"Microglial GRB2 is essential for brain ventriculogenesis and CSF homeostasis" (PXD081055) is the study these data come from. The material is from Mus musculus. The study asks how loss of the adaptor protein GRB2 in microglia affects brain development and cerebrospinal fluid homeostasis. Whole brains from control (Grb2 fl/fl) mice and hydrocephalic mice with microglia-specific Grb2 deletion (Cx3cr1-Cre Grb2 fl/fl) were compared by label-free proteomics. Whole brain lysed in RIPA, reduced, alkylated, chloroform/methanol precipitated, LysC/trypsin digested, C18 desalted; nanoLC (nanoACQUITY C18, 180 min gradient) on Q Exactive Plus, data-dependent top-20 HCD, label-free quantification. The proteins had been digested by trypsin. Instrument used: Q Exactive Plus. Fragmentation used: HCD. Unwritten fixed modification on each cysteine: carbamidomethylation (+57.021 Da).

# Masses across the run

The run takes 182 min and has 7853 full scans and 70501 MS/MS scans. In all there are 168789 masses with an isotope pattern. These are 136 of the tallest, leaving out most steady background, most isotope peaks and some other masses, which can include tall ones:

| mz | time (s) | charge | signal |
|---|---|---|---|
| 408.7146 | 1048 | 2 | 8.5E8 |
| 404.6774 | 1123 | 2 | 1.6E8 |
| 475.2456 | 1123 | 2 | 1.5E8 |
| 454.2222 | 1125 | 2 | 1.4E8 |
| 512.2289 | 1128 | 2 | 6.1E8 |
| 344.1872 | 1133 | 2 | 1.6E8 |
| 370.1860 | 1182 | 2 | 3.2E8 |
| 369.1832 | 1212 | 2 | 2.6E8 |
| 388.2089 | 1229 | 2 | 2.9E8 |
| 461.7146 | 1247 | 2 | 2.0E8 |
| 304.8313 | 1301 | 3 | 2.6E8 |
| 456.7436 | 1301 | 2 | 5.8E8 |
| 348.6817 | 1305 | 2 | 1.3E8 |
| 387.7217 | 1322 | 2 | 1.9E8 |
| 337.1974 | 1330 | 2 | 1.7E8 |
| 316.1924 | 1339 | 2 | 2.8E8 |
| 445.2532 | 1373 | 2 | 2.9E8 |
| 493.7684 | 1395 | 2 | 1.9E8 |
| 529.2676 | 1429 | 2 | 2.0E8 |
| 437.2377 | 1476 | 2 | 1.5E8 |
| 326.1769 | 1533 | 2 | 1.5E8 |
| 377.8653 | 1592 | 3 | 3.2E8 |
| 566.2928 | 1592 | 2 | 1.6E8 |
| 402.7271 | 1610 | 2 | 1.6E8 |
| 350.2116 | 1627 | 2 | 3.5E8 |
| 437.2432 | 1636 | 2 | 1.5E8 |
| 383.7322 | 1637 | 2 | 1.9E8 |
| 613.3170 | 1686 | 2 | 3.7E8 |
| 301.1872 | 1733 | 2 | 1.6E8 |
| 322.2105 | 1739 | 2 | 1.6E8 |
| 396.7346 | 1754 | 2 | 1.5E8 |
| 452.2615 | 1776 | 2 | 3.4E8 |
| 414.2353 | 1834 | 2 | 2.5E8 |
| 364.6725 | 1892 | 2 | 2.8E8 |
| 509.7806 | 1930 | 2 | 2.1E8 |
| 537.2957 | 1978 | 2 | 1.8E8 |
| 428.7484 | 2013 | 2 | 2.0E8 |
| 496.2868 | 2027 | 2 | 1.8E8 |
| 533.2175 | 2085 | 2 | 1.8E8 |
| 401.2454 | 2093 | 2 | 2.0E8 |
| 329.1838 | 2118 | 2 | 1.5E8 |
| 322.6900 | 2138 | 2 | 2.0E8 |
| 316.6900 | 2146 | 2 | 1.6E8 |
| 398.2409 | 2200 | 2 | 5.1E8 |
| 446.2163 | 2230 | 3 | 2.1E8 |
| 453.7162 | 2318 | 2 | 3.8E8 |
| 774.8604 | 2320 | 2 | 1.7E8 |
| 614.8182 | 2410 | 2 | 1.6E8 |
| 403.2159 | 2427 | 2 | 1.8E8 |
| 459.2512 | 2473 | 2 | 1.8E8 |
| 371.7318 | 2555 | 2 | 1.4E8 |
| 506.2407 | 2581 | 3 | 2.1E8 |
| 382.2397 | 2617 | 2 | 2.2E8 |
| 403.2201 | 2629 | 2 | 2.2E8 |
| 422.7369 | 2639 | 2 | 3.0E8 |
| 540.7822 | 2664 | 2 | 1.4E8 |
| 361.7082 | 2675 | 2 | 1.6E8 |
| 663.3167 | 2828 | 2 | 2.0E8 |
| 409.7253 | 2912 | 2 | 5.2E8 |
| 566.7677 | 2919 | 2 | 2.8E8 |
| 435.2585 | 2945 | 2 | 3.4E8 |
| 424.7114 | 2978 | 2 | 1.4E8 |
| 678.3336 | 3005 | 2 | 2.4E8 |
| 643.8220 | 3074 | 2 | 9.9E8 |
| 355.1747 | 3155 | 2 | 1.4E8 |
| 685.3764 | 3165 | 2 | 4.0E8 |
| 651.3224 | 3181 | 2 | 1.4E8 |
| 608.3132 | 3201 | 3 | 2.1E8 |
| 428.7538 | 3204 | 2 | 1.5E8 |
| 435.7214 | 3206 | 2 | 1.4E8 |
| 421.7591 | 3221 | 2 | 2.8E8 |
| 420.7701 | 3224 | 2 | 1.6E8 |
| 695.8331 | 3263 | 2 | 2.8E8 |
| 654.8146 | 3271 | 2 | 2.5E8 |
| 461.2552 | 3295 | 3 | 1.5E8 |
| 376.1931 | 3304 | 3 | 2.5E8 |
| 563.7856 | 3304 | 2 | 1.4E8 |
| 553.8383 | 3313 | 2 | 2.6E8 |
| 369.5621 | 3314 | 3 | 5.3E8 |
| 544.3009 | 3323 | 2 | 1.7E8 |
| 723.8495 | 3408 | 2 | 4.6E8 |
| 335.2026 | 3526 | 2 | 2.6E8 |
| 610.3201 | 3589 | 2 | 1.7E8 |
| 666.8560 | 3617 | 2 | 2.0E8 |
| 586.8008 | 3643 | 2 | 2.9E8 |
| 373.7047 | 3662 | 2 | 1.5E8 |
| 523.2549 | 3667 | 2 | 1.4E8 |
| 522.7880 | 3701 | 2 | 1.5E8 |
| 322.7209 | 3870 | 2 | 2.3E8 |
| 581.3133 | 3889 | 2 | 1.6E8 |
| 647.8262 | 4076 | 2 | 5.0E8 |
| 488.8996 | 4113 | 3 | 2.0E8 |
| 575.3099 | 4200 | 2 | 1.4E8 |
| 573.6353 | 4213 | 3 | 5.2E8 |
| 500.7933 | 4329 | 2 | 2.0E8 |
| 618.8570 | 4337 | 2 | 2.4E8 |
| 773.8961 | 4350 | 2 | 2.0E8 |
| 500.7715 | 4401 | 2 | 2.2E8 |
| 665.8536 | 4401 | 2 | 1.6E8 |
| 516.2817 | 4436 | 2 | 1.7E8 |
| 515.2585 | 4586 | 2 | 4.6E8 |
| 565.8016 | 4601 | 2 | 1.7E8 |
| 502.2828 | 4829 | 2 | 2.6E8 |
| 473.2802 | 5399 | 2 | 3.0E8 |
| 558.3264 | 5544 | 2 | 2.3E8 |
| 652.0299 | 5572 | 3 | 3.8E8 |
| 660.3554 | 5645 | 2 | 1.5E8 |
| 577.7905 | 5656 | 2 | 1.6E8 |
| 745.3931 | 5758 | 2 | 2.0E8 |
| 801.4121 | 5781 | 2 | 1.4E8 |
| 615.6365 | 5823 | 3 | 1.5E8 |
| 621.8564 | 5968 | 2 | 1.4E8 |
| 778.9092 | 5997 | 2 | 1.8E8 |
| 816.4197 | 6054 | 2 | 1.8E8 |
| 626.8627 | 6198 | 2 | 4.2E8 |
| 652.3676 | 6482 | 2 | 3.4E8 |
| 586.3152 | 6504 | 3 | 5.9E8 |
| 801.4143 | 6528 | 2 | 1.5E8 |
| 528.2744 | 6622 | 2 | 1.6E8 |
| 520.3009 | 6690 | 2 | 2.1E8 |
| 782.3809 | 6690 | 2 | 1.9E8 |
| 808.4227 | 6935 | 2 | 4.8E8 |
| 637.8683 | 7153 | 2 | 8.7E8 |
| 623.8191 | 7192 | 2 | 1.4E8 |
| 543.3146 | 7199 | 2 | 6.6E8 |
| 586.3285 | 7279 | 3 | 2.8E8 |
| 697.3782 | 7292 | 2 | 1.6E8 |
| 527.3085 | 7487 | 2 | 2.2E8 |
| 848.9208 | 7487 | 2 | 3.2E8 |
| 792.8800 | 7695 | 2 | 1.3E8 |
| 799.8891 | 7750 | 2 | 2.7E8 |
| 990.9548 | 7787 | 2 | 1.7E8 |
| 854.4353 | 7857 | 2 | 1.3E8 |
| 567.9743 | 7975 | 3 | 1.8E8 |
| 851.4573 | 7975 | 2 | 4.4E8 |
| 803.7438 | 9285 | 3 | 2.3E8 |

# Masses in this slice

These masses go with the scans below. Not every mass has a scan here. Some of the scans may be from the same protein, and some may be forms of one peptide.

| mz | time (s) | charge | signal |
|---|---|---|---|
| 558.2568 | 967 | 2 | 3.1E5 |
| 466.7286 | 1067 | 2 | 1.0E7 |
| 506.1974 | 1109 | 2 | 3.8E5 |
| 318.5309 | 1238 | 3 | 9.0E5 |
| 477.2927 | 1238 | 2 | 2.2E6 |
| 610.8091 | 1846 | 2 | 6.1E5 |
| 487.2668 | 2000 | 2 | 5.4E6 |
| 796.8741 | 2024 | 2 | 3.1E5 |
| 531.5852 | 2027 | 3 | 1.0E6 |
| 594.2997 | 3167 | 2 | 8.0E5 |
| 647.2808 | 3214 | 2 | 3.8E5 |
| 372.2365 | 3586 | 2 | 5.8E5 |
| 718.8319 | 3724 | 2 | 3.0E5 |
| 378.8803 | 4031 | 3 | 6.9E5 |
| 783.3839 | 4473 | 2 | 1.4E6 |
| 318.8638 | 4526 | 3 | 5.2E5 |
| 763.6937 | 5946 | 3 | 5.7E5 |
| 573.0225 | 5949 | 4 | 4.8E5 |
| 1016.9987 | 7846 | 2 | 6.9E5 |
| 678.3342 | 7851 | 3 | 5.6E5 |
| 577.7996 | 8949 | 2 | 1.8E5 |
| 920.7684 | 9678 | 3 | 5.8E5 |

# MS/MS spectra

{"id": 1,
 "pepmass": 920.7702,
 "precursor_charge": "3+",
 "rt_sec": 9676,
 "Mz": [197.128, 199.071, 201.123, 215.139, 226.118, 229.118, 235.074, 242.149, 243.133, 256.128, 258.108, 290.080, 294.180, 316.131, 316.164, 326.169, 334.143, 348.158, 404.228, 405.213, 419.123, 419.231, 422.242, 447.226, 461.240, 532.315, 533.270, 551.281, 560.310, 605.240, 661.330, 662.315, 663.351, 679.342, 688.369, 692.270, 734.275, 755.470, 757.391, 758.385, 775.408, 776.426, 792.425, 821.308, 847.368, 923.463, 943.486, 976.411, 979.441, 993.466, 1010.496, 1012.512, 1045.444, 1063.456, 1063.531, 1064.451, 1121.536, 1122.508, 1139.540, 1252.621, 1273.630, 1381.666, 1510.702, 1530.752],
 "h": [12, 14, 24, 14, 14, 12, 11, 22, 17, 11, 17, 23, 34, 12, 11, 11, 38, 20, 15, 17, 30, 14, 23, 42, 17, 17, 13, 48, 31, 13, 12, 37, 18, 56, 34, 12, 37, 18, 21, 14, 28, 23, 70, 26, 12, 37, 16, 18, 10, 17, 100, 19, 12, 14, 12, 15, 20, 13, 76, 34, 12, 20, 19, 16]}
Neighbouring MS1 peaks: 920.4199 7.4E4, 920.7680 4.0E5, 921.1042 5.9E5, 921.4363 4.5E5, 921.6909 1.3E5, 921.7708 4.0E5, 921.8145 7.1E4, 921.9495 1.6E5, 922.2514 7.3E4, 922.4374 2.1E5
Ions assigned:
m/z 294.180: y2 +FK
m/z 422.242: y3 +Q
m/z 551.281: y4 +E
m/z 679.342: y5 +Q
m/z 792.425: y6 +I
m/z 923.463: y7 +M
m/z 1010.496: y8 +S
m/z 1139.540: y9 +E
m/z 1252.621: y10 +L
m/z 1381.666: y11 +E
m/z 1510.702: y12 +E
m/z 334.143: b3 +VSM(ox)
m/z 447.226: b4 +I
m/z 560.310: b5 +L
m/z 688.369: b6 +Q
m/z 775.408: b7 +S
m/z 943.486: b9 +PA
m/z 404.228: y3-H2O
m/z 405.213: y3-NH3
m/z 533.270: y4-H2O
m/z 661.330: y5-H2O
m/z 662.315: y5-NH3
m/z 1121.536: y9-H2O
m/z 1122.508: y9-NH3
m/z 316.131: b3-H2O
m/z 757.391: b7-H2O
m/z 419.231: a4
m/z 532.315: a5
m/z 215.139: int. EL-CO
m/z 235.074: int. SM(ox)
m/z 242.149: int. LQ
m/z 243.133: int. EL
m/z 256.128: int. SPA
m/z 258.108: int. QE
m/z 290.080: int. CE
m/z 316.164: int. PAF
m/z 348.158: int. SM(ox)I
m/z 419.123: int. CEE
m/z 461.240: int. SM(ox)IL
m/z 605.240: int. PAFCE
m/z 734.275: int. PAFCEE
Interpretation: VSM(ox)ILQSPAFCEELESMIQEQFK (very high)
Source protein: Alpha-adducin (Add1, Q9QYC0)

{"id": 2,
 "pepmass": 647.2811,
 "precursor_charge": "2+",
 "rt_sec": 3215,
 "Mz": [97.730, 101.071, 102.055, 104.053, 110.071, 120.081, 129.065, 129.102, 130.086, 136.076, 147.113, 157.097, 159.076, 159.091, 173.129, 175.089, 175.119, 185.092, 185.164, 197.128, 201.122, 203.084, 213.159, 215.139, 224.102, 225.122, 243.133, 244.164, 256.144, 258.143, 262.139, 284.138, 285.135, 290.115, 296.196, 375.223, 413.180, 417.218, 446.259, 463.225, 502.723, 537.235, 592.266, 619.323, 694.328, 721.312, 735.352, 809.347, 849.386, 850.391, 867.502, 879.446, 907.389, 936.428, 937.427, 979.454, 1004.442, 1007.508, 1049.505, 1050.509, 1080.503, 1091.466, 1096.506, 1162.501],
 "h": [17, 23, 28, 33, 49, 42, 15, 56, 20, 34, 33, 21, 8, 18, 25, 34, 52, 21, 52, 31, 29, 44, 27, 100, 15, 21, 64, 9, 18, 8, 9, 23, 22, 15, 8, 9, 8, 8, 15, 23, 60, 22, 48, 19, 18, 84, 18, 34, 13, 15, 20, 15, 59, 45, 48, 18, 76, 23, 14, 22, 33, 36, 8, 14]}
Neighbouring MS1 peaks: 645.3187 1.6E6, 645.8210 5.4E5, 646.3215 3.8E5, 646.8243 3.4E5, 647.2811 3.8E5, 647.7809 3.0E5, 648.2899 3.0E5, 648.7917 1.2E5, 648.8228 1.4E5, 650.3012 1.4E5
Ions assigned:
m/z 175.119: y1 +R
m/z 463.225: y4 +SSN
m/z 592.266: y5 +E
m/z 721.312: y6 +E
m/z 907.389: y7 +W
m/z 1004.442: y8 +P
m/z 502.723: y8^2
m/z 1091.466: y9 +S
m/z 1162.501: y10 +A
m/z 203.084: b2 +MA
m/z 290.115: b3 +S
m/z 537.235: y9-H2O^2
m/z 175.089: a2
m/z 413.180: int. PWE
m/z 102.055: imm. E
m/z 104.053: imm. M
m/z 159.091: imm. W
Interpretation: MASPWEESSNR (very high)
Source protein: Palmdelphin (Palmd, Q9JHU2)

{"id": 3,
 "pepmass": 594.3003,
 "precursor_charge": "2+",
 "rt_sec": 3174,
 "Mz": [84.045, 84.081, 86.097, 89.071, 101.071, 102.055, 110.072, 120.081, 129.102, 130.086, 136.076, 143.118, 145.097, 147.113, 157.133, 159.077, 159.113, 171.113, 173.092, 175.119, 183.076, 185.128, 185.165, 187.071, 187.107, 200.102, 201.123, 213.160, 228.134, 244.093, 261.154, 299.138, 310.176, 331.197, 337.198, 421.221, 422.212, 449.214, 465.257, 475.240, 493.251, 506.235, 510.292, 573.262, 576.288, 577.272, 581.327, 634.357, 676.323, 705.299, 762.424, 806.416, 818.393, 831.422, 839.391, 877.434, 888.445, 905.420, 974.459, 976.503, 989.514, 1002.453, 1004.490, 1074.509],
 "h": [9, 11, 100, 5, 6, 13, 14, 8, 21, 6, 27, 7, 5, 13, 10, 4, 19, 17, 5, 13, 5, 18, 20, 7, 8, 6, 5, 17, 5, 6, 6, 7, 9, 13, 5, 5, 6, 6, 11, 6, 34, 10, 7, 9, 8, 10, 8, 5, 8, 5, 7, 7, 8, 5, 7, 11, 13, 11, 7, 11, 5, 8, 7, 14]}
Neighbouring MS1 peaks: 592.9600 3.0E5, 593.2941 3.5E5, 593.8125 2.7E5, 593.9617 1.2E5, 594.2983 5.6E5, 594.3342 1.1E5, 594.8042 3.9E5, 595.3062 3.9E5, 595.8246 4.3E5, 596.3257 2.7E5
Ions assigned:
m/z 147.113: y1 +K
m/z 310.176: y2 +Y
m/z 510.292: y4 +TV
m/z 581.327: y5 +A
m/z 831.422: y7 +SY
m/z 888.445: y8 +G
m/z 1074.509: y10 +GE
m/z 171.113: b2 +LG
m/z 129.102: y1-H2O
m/z 130.086: y1-NH3
m/z 143.118: a2
m/z 244.093: int. GEG
m/z 84.045: imm. E-H2O
m/z 84.081: imm. K-NH3
m/z 86.097: imm. L/I
m/z 102.055: imm. E
m/z 136.076: imm. Y
Interpretation: LGEGSYATVYK (very high)
Source protein: Cyclin-dependent kinase 14 (Cdk14, O35495)

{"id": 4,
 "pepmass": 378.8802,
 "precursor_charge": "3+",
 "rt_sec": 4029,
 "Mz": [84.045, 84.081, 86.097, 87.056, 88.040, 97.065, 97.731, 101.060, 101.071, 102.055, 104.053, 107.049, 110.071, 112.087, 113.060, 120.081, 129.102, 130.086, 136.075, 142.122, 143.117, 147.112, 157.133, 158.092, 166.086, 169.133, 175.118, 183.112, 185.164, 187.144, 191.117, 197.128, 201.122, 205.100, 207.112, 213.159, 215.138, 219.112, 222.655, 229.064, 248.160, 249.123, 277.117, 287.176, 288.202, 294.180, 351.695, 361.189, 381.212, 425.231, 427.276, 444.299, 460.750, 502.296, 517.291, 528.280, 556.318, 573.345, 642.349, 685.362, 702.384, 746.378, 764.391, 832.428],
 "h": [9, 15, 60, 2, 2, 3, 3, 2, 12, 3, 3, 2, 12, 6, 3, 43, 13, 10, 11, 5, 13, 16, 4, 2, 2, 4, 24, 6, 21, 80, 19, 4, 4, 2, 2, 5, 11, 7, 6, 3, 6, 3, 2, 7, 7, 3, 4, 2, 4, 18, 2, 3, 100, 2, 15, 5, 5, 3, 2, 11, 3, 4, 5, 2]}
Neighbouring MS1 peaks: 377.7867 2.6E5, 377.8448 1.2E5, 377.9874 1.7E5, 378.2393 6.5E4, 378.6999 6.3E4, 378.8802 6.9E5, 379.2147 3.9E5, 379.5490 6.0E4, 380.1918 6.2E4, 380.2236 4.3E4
Ions assigned:
m/z 175.118: y1 +R
m/z 444.299: y3 +LR
m/z 222.655: y3^2
m/z 573.345: y4 +E
m/z 287.176: y4^2
m/z 702.384: y5 +E
m/z 351.695: y5^2
m/z 425.231: y6^2 +F
m/z 460.750: y7^2 +A
m/z 517.291: y8^2 +L
m/z 215.138: b2 +TL
m/z 158.092: y1-NH3
m/z 427.276: y3-NH3
m/z 556.318: y4-NH3
m/z 685.362: y5-NH3
m/z 832.428: y6-NH3
m/z 197.128: b2-H2O
m/z 187.144: a2
m/z 191.117: int. AF-CO
m/z 219.112: int. AF
m/z 249.123: int. FE-CO
m/z 277.117: int. FE
m/z 84.045: imm. E-H2O
m/z 86.097: imm. L/I
m/z 102.055: imm. E
m/z 112.087: imm. R-NH3
m/z 120.081: imm. F
Interpretation: TLAFEELRR (very high)
Source protein: Eukaryotic translation initiation factor 4 gamma 1 (Eif4g1, Q6NZJ6)

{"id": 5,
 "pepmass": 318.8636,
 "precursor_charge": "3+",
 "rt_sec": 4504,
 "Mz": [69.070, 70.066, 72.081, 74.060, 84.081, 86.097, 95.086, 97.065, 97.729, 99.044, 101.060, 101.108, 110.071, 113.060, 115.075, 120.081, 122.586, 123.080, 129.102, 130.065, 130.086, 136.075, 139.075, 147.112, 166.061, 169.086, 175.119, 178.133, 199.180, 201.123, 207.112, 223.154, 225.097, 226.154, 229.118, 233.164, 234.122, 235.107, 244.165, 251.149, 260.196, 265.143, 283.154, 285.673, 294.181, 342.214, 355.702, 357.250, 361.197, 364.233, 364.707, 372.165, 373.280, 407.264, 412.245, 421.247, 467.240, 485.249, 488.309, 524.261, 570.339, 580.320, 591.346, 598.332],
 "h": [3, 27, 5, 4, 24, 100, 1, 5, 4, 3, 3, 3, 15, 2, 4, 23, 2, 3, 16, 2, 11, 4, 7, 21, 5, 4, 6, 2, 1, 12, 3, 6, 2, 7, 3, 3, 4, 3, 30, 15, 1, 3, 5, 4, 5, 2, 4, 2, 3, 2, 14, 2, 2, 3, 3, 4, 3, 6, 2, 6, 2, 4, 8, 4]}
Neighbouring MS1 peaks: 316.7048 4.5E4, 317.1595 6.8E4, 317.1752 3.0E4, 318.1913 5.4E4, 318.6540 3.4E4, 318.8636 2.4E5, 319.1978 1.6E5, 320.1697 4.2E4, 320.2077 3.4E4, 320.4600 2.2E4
Ions assigned:
m/z 147.112: y1 +K
m/z 74.060: y1^2
m/z 244.165: y2 +P
m/z 122.586: y2^2
m/z 357.250: y3 +L
m/z 591.346: y5 +SF
m/z 364.707: y6^2 +H
m/z 421.247: y7^2 +L
m/z 364.233: b3 +LLH
m/z 598.332: b5 +SF
m/z 129.102: y1-H2O
m/z 130.086: y1-NH3
m/z 226.154: y2-H2O
m/z 355.702: y6-H2O^2
m/z 412.245: y7-H2O^2
m/z 580.320: b5-H2O
m/z 199.180: a2
m/z 570.339: a5
m/z 207.112: int. SF-CO
m/z 223.154: int. LH-CO
m/z 225.097: int. HS
m/z 235.107: int. SF
m/z 251.149: int. LH
m/z 372.165: int. HSF
m/z 485.249: int. LHSF
m/z 70.066: imm. P
m/z 84.081: imm. K-NH3
m/z 86.097: imm. L/I
m/z 101.108: imm. K
m/z 110.071: imm. H
m/z 120.081: imm. F
Interpretation: LLHSFLPK (very high)
Source protein: Acyl-coenzyme A thioesterase 9, mitochondrial (Acot9, Q9R0X4) (or a close relative)

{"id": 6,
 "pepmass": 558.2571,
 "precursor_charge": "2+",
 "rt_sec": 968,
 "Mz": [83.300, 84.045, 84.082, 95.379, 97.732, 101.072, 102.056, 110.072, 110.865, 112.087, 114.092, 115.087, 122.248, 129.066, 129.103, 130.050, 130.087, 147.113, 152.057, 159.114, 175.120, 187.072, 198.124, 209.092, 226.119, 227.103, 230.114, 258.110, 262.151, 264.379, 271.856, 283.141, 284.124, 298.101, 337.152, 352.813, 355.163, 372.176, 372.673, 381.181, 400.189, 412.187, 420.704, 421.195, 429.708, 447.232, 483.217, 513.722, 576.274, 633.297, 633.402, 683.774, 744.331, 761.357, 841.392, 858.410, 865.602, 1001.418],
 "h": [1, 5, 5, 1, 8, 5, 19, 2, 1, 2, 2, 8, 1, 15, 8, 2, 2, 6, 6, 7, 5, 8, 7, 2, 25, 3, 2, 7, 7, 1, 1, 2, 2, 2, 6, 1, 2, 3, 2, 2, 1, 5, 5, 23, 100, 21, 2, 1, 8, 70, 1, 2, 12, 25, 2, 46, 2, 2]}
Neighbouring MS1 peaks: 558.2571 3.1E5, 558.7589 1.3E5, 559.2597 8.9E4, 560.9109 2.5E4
Ions assigned:
m/z 175.120: y1 +R
m/z 262.151: y2 +S
m/z 447.232: y4 +GQ
m/z 576.274: y5 +E
m/z 633.297: y6 +G
m/z 761.357: y7 +Q
m/z 381.181: y7^2
m/z 858.410: y8 +P
m/z 429.708: y8^2
m/z 129.066: b2 +AG
m/z 258.110: b3 +E
m/z 355.163: b4 +P
m/z 483.217: b5 +Q
m/z 744.331: y7-NH3
m/z 372.176: y7-H2O^2
m/z 372.673: y7-NH3^2
m/z 420.704: y8-H2O^2
m/z 421.195: y8-NH3^2
m/z 337.152: b4-H2O
m/z 101.072: a2
m/z 230.114: a3
m/z 187.072: int. GE
m/z 198.124: int. PQ-CO
m/z 209.092: int. EP-H2O
m/z 226.119: int. PQ
m/z 227.103: int. EP
m/z 283.141: int. PQG
m/z 284.124: int. GEP
m/z 412.187: int. GEPQ
m/z 84.045: imm. E-H2O
m/z 102.056: imm. E
m/z 112.087: imm. R-NH3
Interpretation: AGEPQGEGQSR (very high)
Source protein: Proline-rich transmembrane protein 3 (Prrt3, Q6PE13)

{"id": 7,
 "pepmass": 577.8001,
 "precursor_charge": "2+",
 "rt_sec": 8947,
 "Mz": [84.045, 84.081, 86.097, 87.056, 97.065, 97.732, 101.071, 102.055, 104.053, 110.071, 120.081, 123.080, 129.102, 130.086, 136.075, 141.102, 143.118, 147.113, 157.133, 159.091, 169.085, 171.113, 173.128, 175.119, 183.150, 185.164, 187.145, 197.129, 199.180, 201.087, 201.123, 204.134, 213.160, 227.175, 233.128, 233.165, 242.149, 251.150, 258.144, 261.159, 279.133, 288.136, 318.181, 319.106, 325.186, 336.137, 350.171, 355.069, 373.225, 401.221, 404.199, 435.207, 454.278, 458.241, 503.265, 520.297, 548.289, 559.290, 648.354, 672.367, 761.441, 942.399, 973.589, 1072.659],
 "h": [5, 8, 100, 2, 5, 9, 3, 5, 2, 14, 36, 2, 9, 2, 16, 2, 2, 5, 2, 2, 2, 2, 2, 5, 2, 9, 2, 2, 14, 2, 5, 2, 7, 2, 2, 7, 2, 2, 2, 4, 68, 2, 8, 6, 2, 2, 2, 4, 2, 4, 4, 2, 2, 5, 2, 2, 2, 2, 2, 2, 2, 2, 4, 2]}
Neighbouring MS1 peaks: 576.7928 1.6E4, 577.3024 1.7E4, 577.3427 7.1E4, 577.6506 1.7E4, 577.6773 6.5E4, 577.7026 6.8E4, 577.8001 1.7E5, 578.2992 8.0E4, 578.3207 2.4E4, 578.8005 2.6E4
Ions assigned:
m/z 279.133: y2 +PY
m/z 350.171: y3 +A
m/z 261.159: b2 +LF
m/z 318.181: b3 +G
m/z 548.289: b5 +MV
m/z 233.165: a2
m/z 520.297: a5
m/z 143.118: int. LG-CO
m/z 171.113: int. LG
m/z 185.164: int. VL-CO
m/z 213.160: int. VL
m/z 258.144: int. LGS
m/z 288.136: int. GMV
m/z 336.137: int. FGM
m/z 401.221: int. GMVL
m/z 435.207: int. FGMV
m/z 86.097: imm. L/I
m/z 104.053: imm. M
m/z 120.081: imm. F
m/z 136.075: imm. Y
Interpretation: LFGMVLGSAPY (high)
Source protein: MICOS complex subunit Mic60 (Immt, Q8CAQ8)

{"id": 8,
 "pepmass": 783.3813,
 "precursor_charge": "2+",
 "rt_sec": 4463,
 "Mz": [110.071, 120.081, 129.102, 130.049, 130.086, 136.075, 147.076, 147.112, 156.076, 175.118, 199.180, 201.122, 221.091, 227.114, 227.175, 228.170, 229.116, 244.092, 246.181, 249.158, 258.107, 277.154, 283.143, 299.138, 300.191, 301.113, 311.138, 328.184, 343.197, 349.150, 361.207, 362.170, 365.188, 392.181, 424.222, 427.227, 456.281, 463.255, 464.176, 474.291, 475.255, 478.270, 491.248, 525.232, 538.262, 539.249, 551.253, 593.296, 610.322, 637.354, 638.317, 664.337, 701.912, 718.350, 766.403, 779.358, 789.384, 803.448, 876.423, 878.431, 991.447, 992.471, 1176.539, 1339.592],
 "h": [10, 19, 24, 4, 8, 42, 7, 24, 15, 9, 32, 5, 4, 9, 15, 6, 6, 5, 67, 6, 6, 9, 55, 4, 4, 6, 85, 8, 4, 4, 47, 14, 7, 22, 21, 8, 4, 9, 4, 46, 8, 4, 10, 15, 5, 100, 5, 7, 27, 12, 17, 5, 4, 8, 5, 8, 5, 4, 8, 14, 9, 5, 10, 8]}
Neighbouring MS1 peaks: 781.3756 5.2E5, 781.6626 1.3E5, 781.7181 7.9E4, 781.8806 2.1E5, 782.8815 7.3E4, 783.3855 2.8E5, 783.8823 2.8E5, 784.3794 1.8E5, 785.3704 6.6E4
Ions assigned:
m/z 156.076: y1 +H
m/z 227.114: y2 +A
m/z 427.227: y4 +SI
m/z 718.350: y6 +YQ
m/z 789.384: y7 +A
m/z 876.423: y8 +S
m/z 991.447: y9 +D
m/z 1176.539: y11 +GQ
m/z 1339.592: y12 +Y
m/z 227.175: b2 +LI
m/z 538.262: y5-NH3
m/z 551.253: y10-H2O^2
m/z 199.180: a2
m/z 110.071: imm. H
m/z 136.075: imm. Y
Interpretation: LIYGQDSAYQSIAH (very high)
Source protein: Emerin (Emd, O08579)

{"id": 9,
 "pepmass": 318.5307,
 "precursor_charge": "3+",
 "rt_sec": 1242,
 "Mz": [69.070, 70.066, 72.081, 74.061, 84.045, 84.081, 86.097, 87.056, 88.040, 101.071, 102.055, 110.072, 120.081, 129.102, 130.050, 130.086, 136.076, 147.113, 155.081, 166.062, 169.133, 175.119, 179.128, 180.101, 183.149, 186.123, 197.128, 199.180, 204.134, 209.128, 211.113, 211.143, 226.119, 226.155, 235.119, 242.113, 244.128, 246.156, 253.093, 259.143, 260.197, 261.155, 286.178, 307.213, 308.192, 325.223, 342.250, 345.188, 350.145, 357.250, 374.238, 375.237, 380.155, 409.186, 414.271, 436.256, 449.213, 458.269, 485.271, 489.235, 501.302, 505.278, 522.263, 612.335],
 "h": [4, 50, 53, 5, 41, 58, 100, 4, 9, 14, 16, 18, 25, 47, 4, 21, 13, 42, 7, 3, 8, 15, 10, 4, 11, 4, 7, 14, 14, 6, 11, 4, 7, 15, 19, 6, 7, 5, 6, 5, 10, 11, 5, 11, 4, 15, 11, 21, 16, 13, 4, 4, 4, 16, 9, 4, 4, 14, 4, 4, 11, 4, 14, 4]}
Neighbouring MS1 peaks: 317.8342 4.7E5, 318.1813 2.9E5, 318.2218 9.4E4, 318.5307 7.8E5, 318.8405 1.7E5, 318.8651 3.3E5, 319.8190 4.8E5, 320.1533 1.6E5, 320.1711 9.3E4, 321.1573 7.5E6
Ions assigned:
m/z 147.113: y1 +K
m/z 74.061: y1^2
m/z 260.197: y2 +L
m/z 357.250: y3 +P
m/z 179.128: y3^2
m/z 414.271: y4 +G
m/z 501.302: y5 +S
m/z 226.155: b2 +KP
m/z 325.223: b3 +V
m/z 129.102: y1-H2O
m/z 130.086: y1-NH3
m/z 612.335: y6-NH3
m/z 209.128: b2-NH3
m/z 307.213: b3-H2O
m/z 436.256: b4-NH3
m/z 155.081: int. GP
m/z 169.133: int. PV-CO
m/z 183.149: int. PL-CO
m/z 197.128: int. PV
m/z 211.143: int. PL
m/z 242.113: int. SGP
m/z 70.066: imm. P
m/z 72.081: imm. V
m/z 84.045: imm. Q-NH3
m/z 84.081: imm. K-NH3
m/z 86.097: imm. L/I
m/z 101.071: imm. Q
Interpretation: KPVQSGPLK (very high)
Source protein: MICOS complex subunit Mic60 (Immt, Q8CAQ8)

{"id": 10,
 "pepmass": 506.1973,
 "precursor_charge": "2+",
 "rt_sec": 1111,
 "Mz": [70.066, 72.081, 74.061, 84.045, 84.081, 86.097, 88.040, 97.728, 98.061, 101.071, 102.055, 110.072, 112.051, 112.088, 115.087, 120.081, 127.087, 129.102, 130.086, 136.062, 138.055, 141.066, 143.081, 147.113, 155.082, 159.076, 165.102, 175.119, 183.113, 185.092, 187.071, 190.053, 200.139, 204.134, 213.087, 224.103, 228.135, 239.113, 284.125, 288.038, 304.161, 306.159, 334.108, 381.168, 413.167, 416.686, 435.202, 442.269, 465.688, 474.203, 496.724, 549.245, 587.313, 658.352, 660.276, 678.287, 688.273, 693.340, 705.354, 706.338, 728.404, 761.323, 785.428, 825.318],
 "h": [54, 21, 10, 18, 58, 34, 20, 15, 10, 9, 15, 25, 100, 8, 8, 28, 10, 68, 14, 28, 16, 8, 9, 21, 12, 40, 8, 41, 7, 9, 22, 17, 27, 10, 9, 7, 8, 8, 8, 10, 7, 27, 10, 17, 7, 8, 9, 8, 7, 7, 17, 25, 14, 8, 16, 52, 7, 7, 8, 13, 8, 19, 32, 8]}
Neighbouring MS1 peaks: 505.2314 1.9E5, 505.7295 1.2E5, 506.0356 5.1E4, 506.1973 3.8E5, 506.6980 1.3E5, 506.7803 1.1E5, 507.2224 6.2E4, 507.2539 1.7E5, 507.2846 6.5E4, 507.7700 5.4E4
Ions assigned:
m/z 175.119: y1 +R
m/z 306.159: y2 +M
m/z 435.202: y3 +E
m/z 549.245: y4 +N
m/z 678.287: y5 +E
m/z 825.318: y6 +M(ox)
m/z 413.167: y6^2
m/z 187.071: b2 +DA
m/z 334.108: b3 +M(ox)
m/z 660.276: y5-H2O
m/z 761.323: y6-CH4SO
m/z 381.168: y6-CH4SO^2
m/z 88.040: a1
m/z 159.076: a2
m/z 84.045: imm. E-H2O
m/z 102.055: imm. E
m/z 112.088: imm. R-NH3
Interpretation: DAM(ox)ENEMR (very high)
Source protein: MICOS complex subunit Mic60 (Immt, Q8CAQ8)

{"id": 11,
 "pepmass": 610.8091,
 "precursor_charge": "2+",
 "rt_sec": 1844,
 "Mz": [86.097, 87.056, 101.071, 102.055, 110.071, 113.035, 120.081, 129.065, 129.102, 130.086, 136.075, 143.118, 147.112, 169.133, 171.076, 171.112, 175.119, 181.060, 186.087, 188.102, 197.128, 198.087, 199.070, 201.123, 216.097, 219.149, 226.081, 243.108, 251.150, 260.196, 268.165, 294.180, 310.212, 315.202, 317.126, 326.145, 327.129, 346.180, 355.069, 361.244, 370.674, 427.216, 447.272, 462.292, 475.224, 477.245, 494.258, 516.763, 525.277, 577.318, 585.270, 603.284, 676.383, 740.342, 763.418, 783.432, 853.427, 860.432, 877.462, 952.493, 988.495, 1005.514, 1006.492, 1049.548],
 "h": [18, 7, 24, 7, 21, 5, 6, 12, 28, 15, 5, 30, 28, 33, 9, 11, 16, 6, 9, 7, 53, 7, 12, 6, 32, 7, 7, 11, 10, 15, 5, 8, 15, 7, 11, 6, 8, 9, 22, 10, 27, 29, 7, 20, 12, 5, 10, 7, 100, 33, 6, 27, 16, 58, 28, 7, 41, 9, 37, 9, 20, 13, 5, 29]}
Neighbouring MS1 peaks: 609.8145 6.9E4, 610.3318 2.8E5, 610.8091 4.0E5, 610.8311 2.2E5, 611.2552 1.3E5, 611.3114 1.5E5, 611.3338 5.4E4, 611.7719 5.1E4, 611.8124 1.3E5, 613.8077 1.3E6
Ions assigned:
m/z 147.112: y1 +K
m/z 260.196: y2 +L
m/z 361.244: y3 +T
m/z 462.292: y4 +T
m/z 577.318: y5 +D
m/z 676.383: y6 +V
m/z 763.418: y7 +S
m/z 877.462: y8 +N
m/z 1005.514: y9 +Q
m/z 216.097: b2 +TN
m/z 129.102: y1-H2O
m/z 130.086: y1-NH3
m/z 860.432: y8-NH3
m/z 988.495: y9-NH3
m/z 494.258: y9-H2O^2
m/z 198.087: b2-H2O
m/z 199.070: b2-NH3
m/z 326.145: b3-H2O
m/z 327.129: b3-NH3
m/z 188.102: a2
m/z 86.097: imm. L/I
m/z 87.056: imm. N
m/z 101.071: imm. Q
Interpretation: TNQNSVDTTLK (very high)
Source protein: Protein zyg-11 homolog B (Zyg11b, Q3UFS0)
Probable co-eluting peptide: AVPVIHQEGNR, 2+, precursor 610.33. Ions: b2 171.112, y1 175.119, b3 268.165, y3 346.180, y4 475.224, y5 603.284, y6 740.342, y7 853.427, y8 952.493, y9 1049.548

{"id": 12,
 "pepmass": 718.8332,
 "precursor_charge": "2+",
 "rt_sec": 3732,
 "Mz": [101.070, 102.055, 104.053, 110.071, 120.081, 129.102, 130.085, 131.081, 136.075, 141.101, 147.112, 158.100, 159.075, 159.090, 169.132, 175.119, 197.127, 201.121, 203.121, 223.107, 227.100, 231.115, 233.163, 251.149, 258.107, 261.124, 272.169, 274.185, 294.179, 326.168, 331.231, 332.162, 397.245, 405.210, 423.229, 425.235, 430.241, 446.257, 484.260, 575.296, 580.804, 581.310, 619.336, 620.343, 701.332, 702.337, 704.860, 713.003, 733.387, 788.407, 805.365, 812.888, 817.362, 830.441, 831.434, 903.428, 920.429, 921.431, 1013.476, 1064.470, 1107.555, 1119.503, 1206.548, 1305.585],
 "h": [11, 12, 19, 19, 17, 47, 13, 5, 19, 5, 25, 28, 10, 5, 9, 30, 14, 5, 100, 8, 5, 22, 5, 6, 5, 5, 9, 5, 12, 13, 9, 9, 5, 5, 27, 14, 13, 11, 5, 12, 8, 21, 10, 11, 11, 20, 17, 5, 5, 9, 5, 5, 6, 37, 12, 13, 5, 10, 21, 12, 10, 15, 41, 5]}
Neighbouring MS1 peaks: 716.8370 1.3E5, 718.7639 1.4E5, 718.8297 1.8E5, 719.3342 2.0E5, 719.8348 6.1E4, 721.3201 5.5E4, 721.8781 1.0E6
Ions assigned:
m/z 147.112: y1 +K
m/z 331.231: y3 +AL
m/z 446.257: y4 +D
m/z 575.296: y5 +E
m/z 788.407: y7 +NV
m/z 903.428: y8 +D
m/z 1119.503: y10 +SE
m/z 1206.548: y11 +S
m/z 1305.585: y12 +V
m/z 231.115: b2 +MV
m/z 129.102: y1-H2O
m/z 130.085: y1-NH3
m/z 203.121: a2
m/z 102.055: imm. E
m/z 104.053: imm. M
Interpretation: MVSSEDNVEDALK (very high)
Source protein: Double zinc ribbon and ankyrin repeat-containing protein 1 (Dzank1, Q8C008)

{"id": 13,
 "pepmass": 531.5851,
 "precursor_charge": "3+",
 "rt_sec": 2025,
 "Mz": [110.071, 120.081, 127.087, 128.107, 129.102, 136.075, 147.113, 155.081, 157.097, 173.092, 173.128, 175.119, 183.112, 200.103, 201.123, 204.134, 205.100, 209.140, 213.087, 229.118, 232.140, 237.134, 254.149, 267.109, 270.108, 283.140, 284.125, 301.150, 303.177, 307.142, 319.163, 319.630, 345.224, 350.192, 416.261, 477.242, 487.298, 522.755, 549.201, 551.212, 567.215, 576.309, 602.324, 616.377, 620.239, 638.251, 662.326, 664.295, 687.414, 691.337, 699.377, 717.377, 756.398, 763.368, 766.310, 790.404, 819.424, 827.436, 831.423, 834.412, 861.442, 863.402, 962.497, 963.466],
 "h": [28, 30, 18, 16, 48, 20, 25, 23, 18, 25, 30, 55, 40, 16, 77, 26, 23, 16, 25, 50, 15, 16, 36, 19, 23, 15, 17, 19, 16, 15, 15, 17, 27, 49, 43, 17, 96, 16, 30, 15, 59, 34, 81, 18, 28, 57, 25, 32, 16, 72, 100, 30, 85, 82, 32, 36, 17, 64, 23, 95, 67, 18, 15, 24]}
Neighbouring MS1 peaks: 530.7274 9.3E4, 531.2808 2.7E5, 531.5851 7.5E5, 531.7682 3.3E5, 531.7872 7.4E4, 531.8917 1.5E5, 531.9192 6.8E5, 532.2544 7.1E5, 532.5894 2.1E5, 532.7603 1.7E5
Ions assigned:
m/z 175.119: y1 +R
m/z 232.140: y2 +G
m/z 345.224: y3 +L
m/z 416.261: y4 +A
m/z 487.298: y5 +A
m/z 602.324: y6 +D
m/z 699.377: y7 +P
m/z 350.192: y7^2
m/z 756.398: y8 +G
m/z 827.436: y9 +A
m/z 267.109: b2 +EH
m/z 567.215: b5 +GNE
m/z 638.251: b6 +A
m/z 319.630: b6^2
m/z 766.310: b7 +Q
m/z 549.201: b5-H2O
m/z 620.239: b6-H2O
m/z 270.108: int. GPD
m/z 284.125: int. PDA
m/z 110.071: imm. H
Interpretation: EHGNEAQAGPDAALGR (very high)
Source protein: a variant or close relative of 3'(2'),5'-bisphosphate nucleotidase 1 (Bpnt1, Q9Z0S1)

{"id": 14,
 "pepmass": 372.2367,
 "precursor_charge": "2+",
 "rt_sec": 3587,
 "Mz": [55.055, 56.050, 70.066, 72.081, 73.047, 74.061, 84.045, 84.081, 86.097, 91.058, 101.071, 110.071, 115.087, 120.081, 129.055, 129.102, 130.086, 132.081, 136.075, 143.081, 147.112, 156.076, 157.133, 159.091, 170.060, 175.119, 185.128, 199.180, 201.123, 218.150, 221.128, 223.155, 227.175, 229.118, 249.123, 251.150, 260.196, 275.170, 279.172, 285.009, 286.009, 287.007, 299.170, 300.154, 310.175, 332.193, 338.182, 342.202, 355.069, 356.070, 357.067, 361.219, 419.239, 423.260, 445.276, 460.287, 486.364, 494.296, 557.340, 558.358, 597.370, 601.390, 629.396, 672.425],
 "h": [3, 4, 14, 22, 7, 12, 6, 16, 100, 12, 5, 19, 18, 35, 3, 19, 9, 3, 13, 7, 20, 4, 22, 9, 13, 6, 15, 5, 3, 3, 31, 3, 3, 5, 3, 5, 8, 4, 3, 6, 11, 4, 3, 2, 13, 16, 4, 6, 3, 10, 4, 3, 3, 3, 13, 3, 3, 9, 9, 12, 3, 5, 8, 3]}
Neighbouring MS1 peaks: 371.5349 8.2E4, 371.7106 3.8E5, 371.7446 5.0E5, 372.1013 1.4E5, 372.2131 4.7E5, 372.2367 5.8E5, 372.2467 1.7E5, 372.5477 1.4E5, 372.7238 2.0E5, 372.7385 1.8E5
Ions assigned:
m/z 147.112: y1 +K
m/z 260.196: y2 +L
m/z 486.364: y4 +LL
m/z 601.390: y5 +D
m/z 672.425: y6 +A
m/z 143.081: b2 +AA
m/z 129.102: y1-H2O
m/z 130.086: y1-NH3
m/z 115.087: a2
m/z 300.154: int. ADL
m/z 342.202: int. DLL
m/z 84.081: imm. K-NH3
m/z 86.097: imm. L/I
Interpretation: AADLLLK (very high)
Source protein: Methylmalonic aciduria type A homolog, mitochondrial (Mmaa, Q8C7H1)

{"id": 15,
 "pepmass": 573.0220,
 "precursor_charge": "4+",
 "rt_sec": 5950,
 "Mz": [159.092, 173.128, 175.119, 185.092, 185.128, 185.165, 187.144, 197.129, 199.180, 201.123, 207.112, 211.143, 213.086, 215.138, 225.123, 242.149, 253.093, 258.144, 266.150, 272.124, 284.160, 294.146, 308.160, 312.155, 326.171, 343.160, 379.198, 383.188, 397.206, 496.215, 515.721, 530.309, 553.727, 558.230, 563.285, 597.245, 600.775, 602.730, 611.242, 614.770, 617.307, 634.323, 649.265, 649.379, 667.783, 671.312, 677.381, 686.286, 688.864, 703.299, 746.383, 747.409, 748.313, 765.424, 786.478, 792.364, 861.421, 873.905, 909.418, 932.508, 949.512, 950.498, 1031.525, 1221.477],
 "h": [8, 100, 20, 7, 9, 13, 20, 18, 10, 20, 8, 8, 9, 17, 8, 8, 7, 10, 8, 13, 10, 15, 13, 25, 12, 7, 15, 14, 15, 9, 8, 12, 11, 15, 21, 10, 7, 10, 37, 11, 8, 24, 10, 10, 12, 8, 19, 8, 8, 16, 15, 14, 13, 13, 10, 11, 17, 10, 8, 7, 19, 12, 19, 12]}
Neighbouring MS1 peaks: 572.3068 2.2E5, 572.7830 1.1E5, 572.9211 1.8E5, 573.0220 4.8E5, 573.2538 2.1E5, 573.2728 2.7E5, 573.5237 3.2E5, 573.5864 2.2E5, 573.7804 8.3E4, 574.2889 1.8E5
Ions assigned:
m/z 649.265: y5
m/z 861.421: y7 +LV
m/z 1031.525: y9 +GI
m/z 792.364: y13^2
m/z 873.905: y14^2 +Y
m/z 909.418: y15^2 +A
m/z 201.123: b2 +SL
m/z 258.144: b3 +G
m/z 173.128: a2
m/z 272.124: int. GDV
m/z 343.160: int. GDVA
Interpretation: SLGDVAYHDYHGILVDEEEK (high)
Source protein: Alpha-adducin (Add1, Q9QYC0)

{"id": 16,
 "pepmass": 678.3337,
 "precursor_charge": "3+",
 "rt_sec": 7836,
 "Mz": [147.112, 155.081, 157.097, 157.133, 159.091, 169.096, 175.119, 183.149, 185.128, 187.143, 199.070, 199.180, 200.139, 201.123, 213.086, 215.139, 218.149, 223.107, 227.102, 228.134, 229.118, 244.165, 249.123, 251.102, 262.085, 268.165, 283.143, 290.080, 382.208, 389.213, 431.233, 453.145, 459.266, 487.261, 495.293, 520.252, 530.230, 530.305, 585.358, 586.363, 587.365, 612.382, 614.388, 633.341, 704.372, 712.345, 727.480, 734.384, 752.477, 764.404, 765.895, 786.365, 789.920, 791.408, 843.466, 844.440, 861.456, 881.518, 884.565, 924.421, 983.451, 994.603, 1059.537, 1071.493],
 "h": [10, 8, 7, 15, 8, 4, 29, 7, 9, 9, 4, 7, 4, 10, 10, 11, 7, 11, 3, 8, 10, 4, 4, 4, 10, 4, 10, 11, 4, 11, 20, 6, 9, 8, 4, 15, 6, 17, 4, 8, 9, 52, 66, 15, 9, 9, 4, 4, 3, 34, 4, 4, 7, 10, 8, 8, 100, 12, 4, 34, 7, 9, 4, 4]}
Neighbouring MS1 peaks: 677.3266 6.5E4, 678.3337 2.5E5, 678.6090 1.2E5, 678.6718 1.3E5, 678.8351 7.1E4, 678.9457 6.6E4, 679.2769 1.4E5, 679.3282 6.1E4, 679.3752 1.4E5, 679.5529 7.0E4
Ions assigned:
m/z 175.119: y1 +R
m/z 459.266: y4 +NLG
m/z 530.305: y5 +A
m/z 764.404: y7 +SF
m/z 861.456: y8 +P
m/z 431.233: y8^2
m/z 268.165: b3 +LPG
m/z 495.293: b5 +IN
m/z 712.345: b7 +CG
m/z 924.421: b9 +PD
m/z 1071.493: b10 +F
m/z 183.149: a2
m/z 382.208: int. PGIN
Interpretation: LPGINCGPDFTPSFANLGR (very high)
Source protein: Eukaryotic translation initiation factor 4 gamma 1 (Eif4g1, Q6NZJ6)

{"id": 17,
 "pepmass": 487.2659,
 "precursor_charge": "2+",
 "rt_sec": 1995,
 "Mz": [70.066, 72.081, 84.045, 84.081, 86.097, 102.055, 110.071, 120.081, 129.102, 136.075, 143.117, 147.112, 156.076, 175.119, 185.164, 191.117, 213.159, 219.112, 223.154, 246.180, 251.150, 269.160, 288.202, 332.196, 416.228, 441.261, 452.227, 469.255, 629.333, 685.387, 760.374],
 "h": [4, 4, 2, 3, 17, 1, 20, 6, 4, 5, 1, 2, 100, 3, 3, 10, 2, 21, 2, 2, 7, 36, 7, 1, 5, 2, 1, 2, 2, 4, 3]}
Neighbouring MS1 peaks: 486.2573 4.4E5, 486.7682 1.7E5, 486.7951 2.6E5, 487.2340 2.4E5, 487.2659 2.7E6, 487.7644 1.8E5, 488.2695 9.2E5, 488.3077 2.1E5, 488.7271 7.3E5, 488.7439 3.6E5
Ions assigned:
m/z 175.119: y1 +R
m/z 143.117: a2
m/z 84.045: imm. Q-NH3
m/z 86.097: imm. L/I
m/z 110.071: imm. H
m/z 136.075: imm. Y
Interpretation: GLSYIHQR (low)
Source protein: Cyclin-dependent kinase 14 (Cdk14, O35495), if the peptide is right

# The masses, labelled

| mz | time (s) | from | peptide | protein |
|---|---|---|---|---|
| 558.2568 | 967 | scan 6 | AGEPQGEGQSR | Prrt3 |
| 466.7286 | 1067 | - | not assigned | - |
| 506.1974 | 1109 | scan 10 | DAM(ox)ENEMR | Immt |
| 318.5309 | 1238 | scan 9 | KPVQSGPLK | Immt |
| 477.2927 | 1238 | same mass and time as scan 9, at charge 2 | KPVQSGPLK | Immt |
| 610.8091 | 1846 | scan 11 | TNQNSVDTTLK | Zyg11b |
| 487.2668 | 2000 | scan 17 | GLSYIHQR (uncertain) | Cdk14, if the peptide is right |
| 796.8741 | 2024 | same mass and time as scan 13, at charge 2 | EHGNEAQAGPDAALGR | a variant or close relative of Bpnt1 |
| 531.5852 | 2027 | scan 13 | EHGNEAQAGPDAALGR | a variant or close relative of Bpnt1 |
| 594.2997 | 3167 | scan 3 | LGEGSYATVYK | Cdk14 |
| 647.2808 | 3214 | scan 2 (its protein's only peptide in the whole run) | MASPWEESSNR | Palmd (rests on one peptide) |
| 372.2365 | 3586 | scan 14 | AADLLLK | Mmaa |
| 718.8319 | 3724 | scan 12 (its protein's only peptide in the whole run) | MVSSEDNVEDALK | Dzank1 (rests on one peptide) |
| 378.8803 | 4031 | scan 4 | TLAFEELRR | Eif4g1 |
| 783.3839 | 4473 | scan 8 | LIYGQDSAYQSIAH | Emd |
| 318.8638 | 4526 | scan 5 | LLHSFLPK | Acot9 (or a close relative) |
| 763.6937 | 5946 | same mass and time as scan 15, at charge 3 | SLGDVAYHDYHGILVDEEEK | Add1 |
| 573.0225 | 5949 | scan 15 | SLGDVAYHDYHGILVDEEEK | Add1 |
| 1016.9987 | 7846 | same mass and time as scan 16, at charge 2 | LPGINCGPDFTPSFANLGR | Eif4g1 |
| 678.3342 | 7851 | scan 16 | LPGINCGPDFTPSFANLGR | Eif4g1 |
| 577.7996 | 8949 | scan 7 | LFGMVLGSAPY | Immt |
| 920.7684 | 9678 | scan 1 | VSM(ox)ILQSPAFCEELESMIQEQFK | Add1 |

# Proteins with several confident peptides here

- Scans 1 and 15: 2 peptides of Alpha-adducin (Add1, Q9QYC0). These scans cover residues 58-80 and 264-283 of its 735 residues.
- Scans 4 and 16: 2 peptides of Eukaryotic translation initiation factor 4 gamma 1 (Eif4g1, Q6NZJ6). These scans cover residues 661-679 and 1437-1445 of its 1600 residues.
- Scans 7, 9 and 10: 3 peptides of MICOS complex subunit Mic60 (Immt, Q8CAQ8). These scans cover residues 85-95, 102-110 and 472-479 of its 757 residues.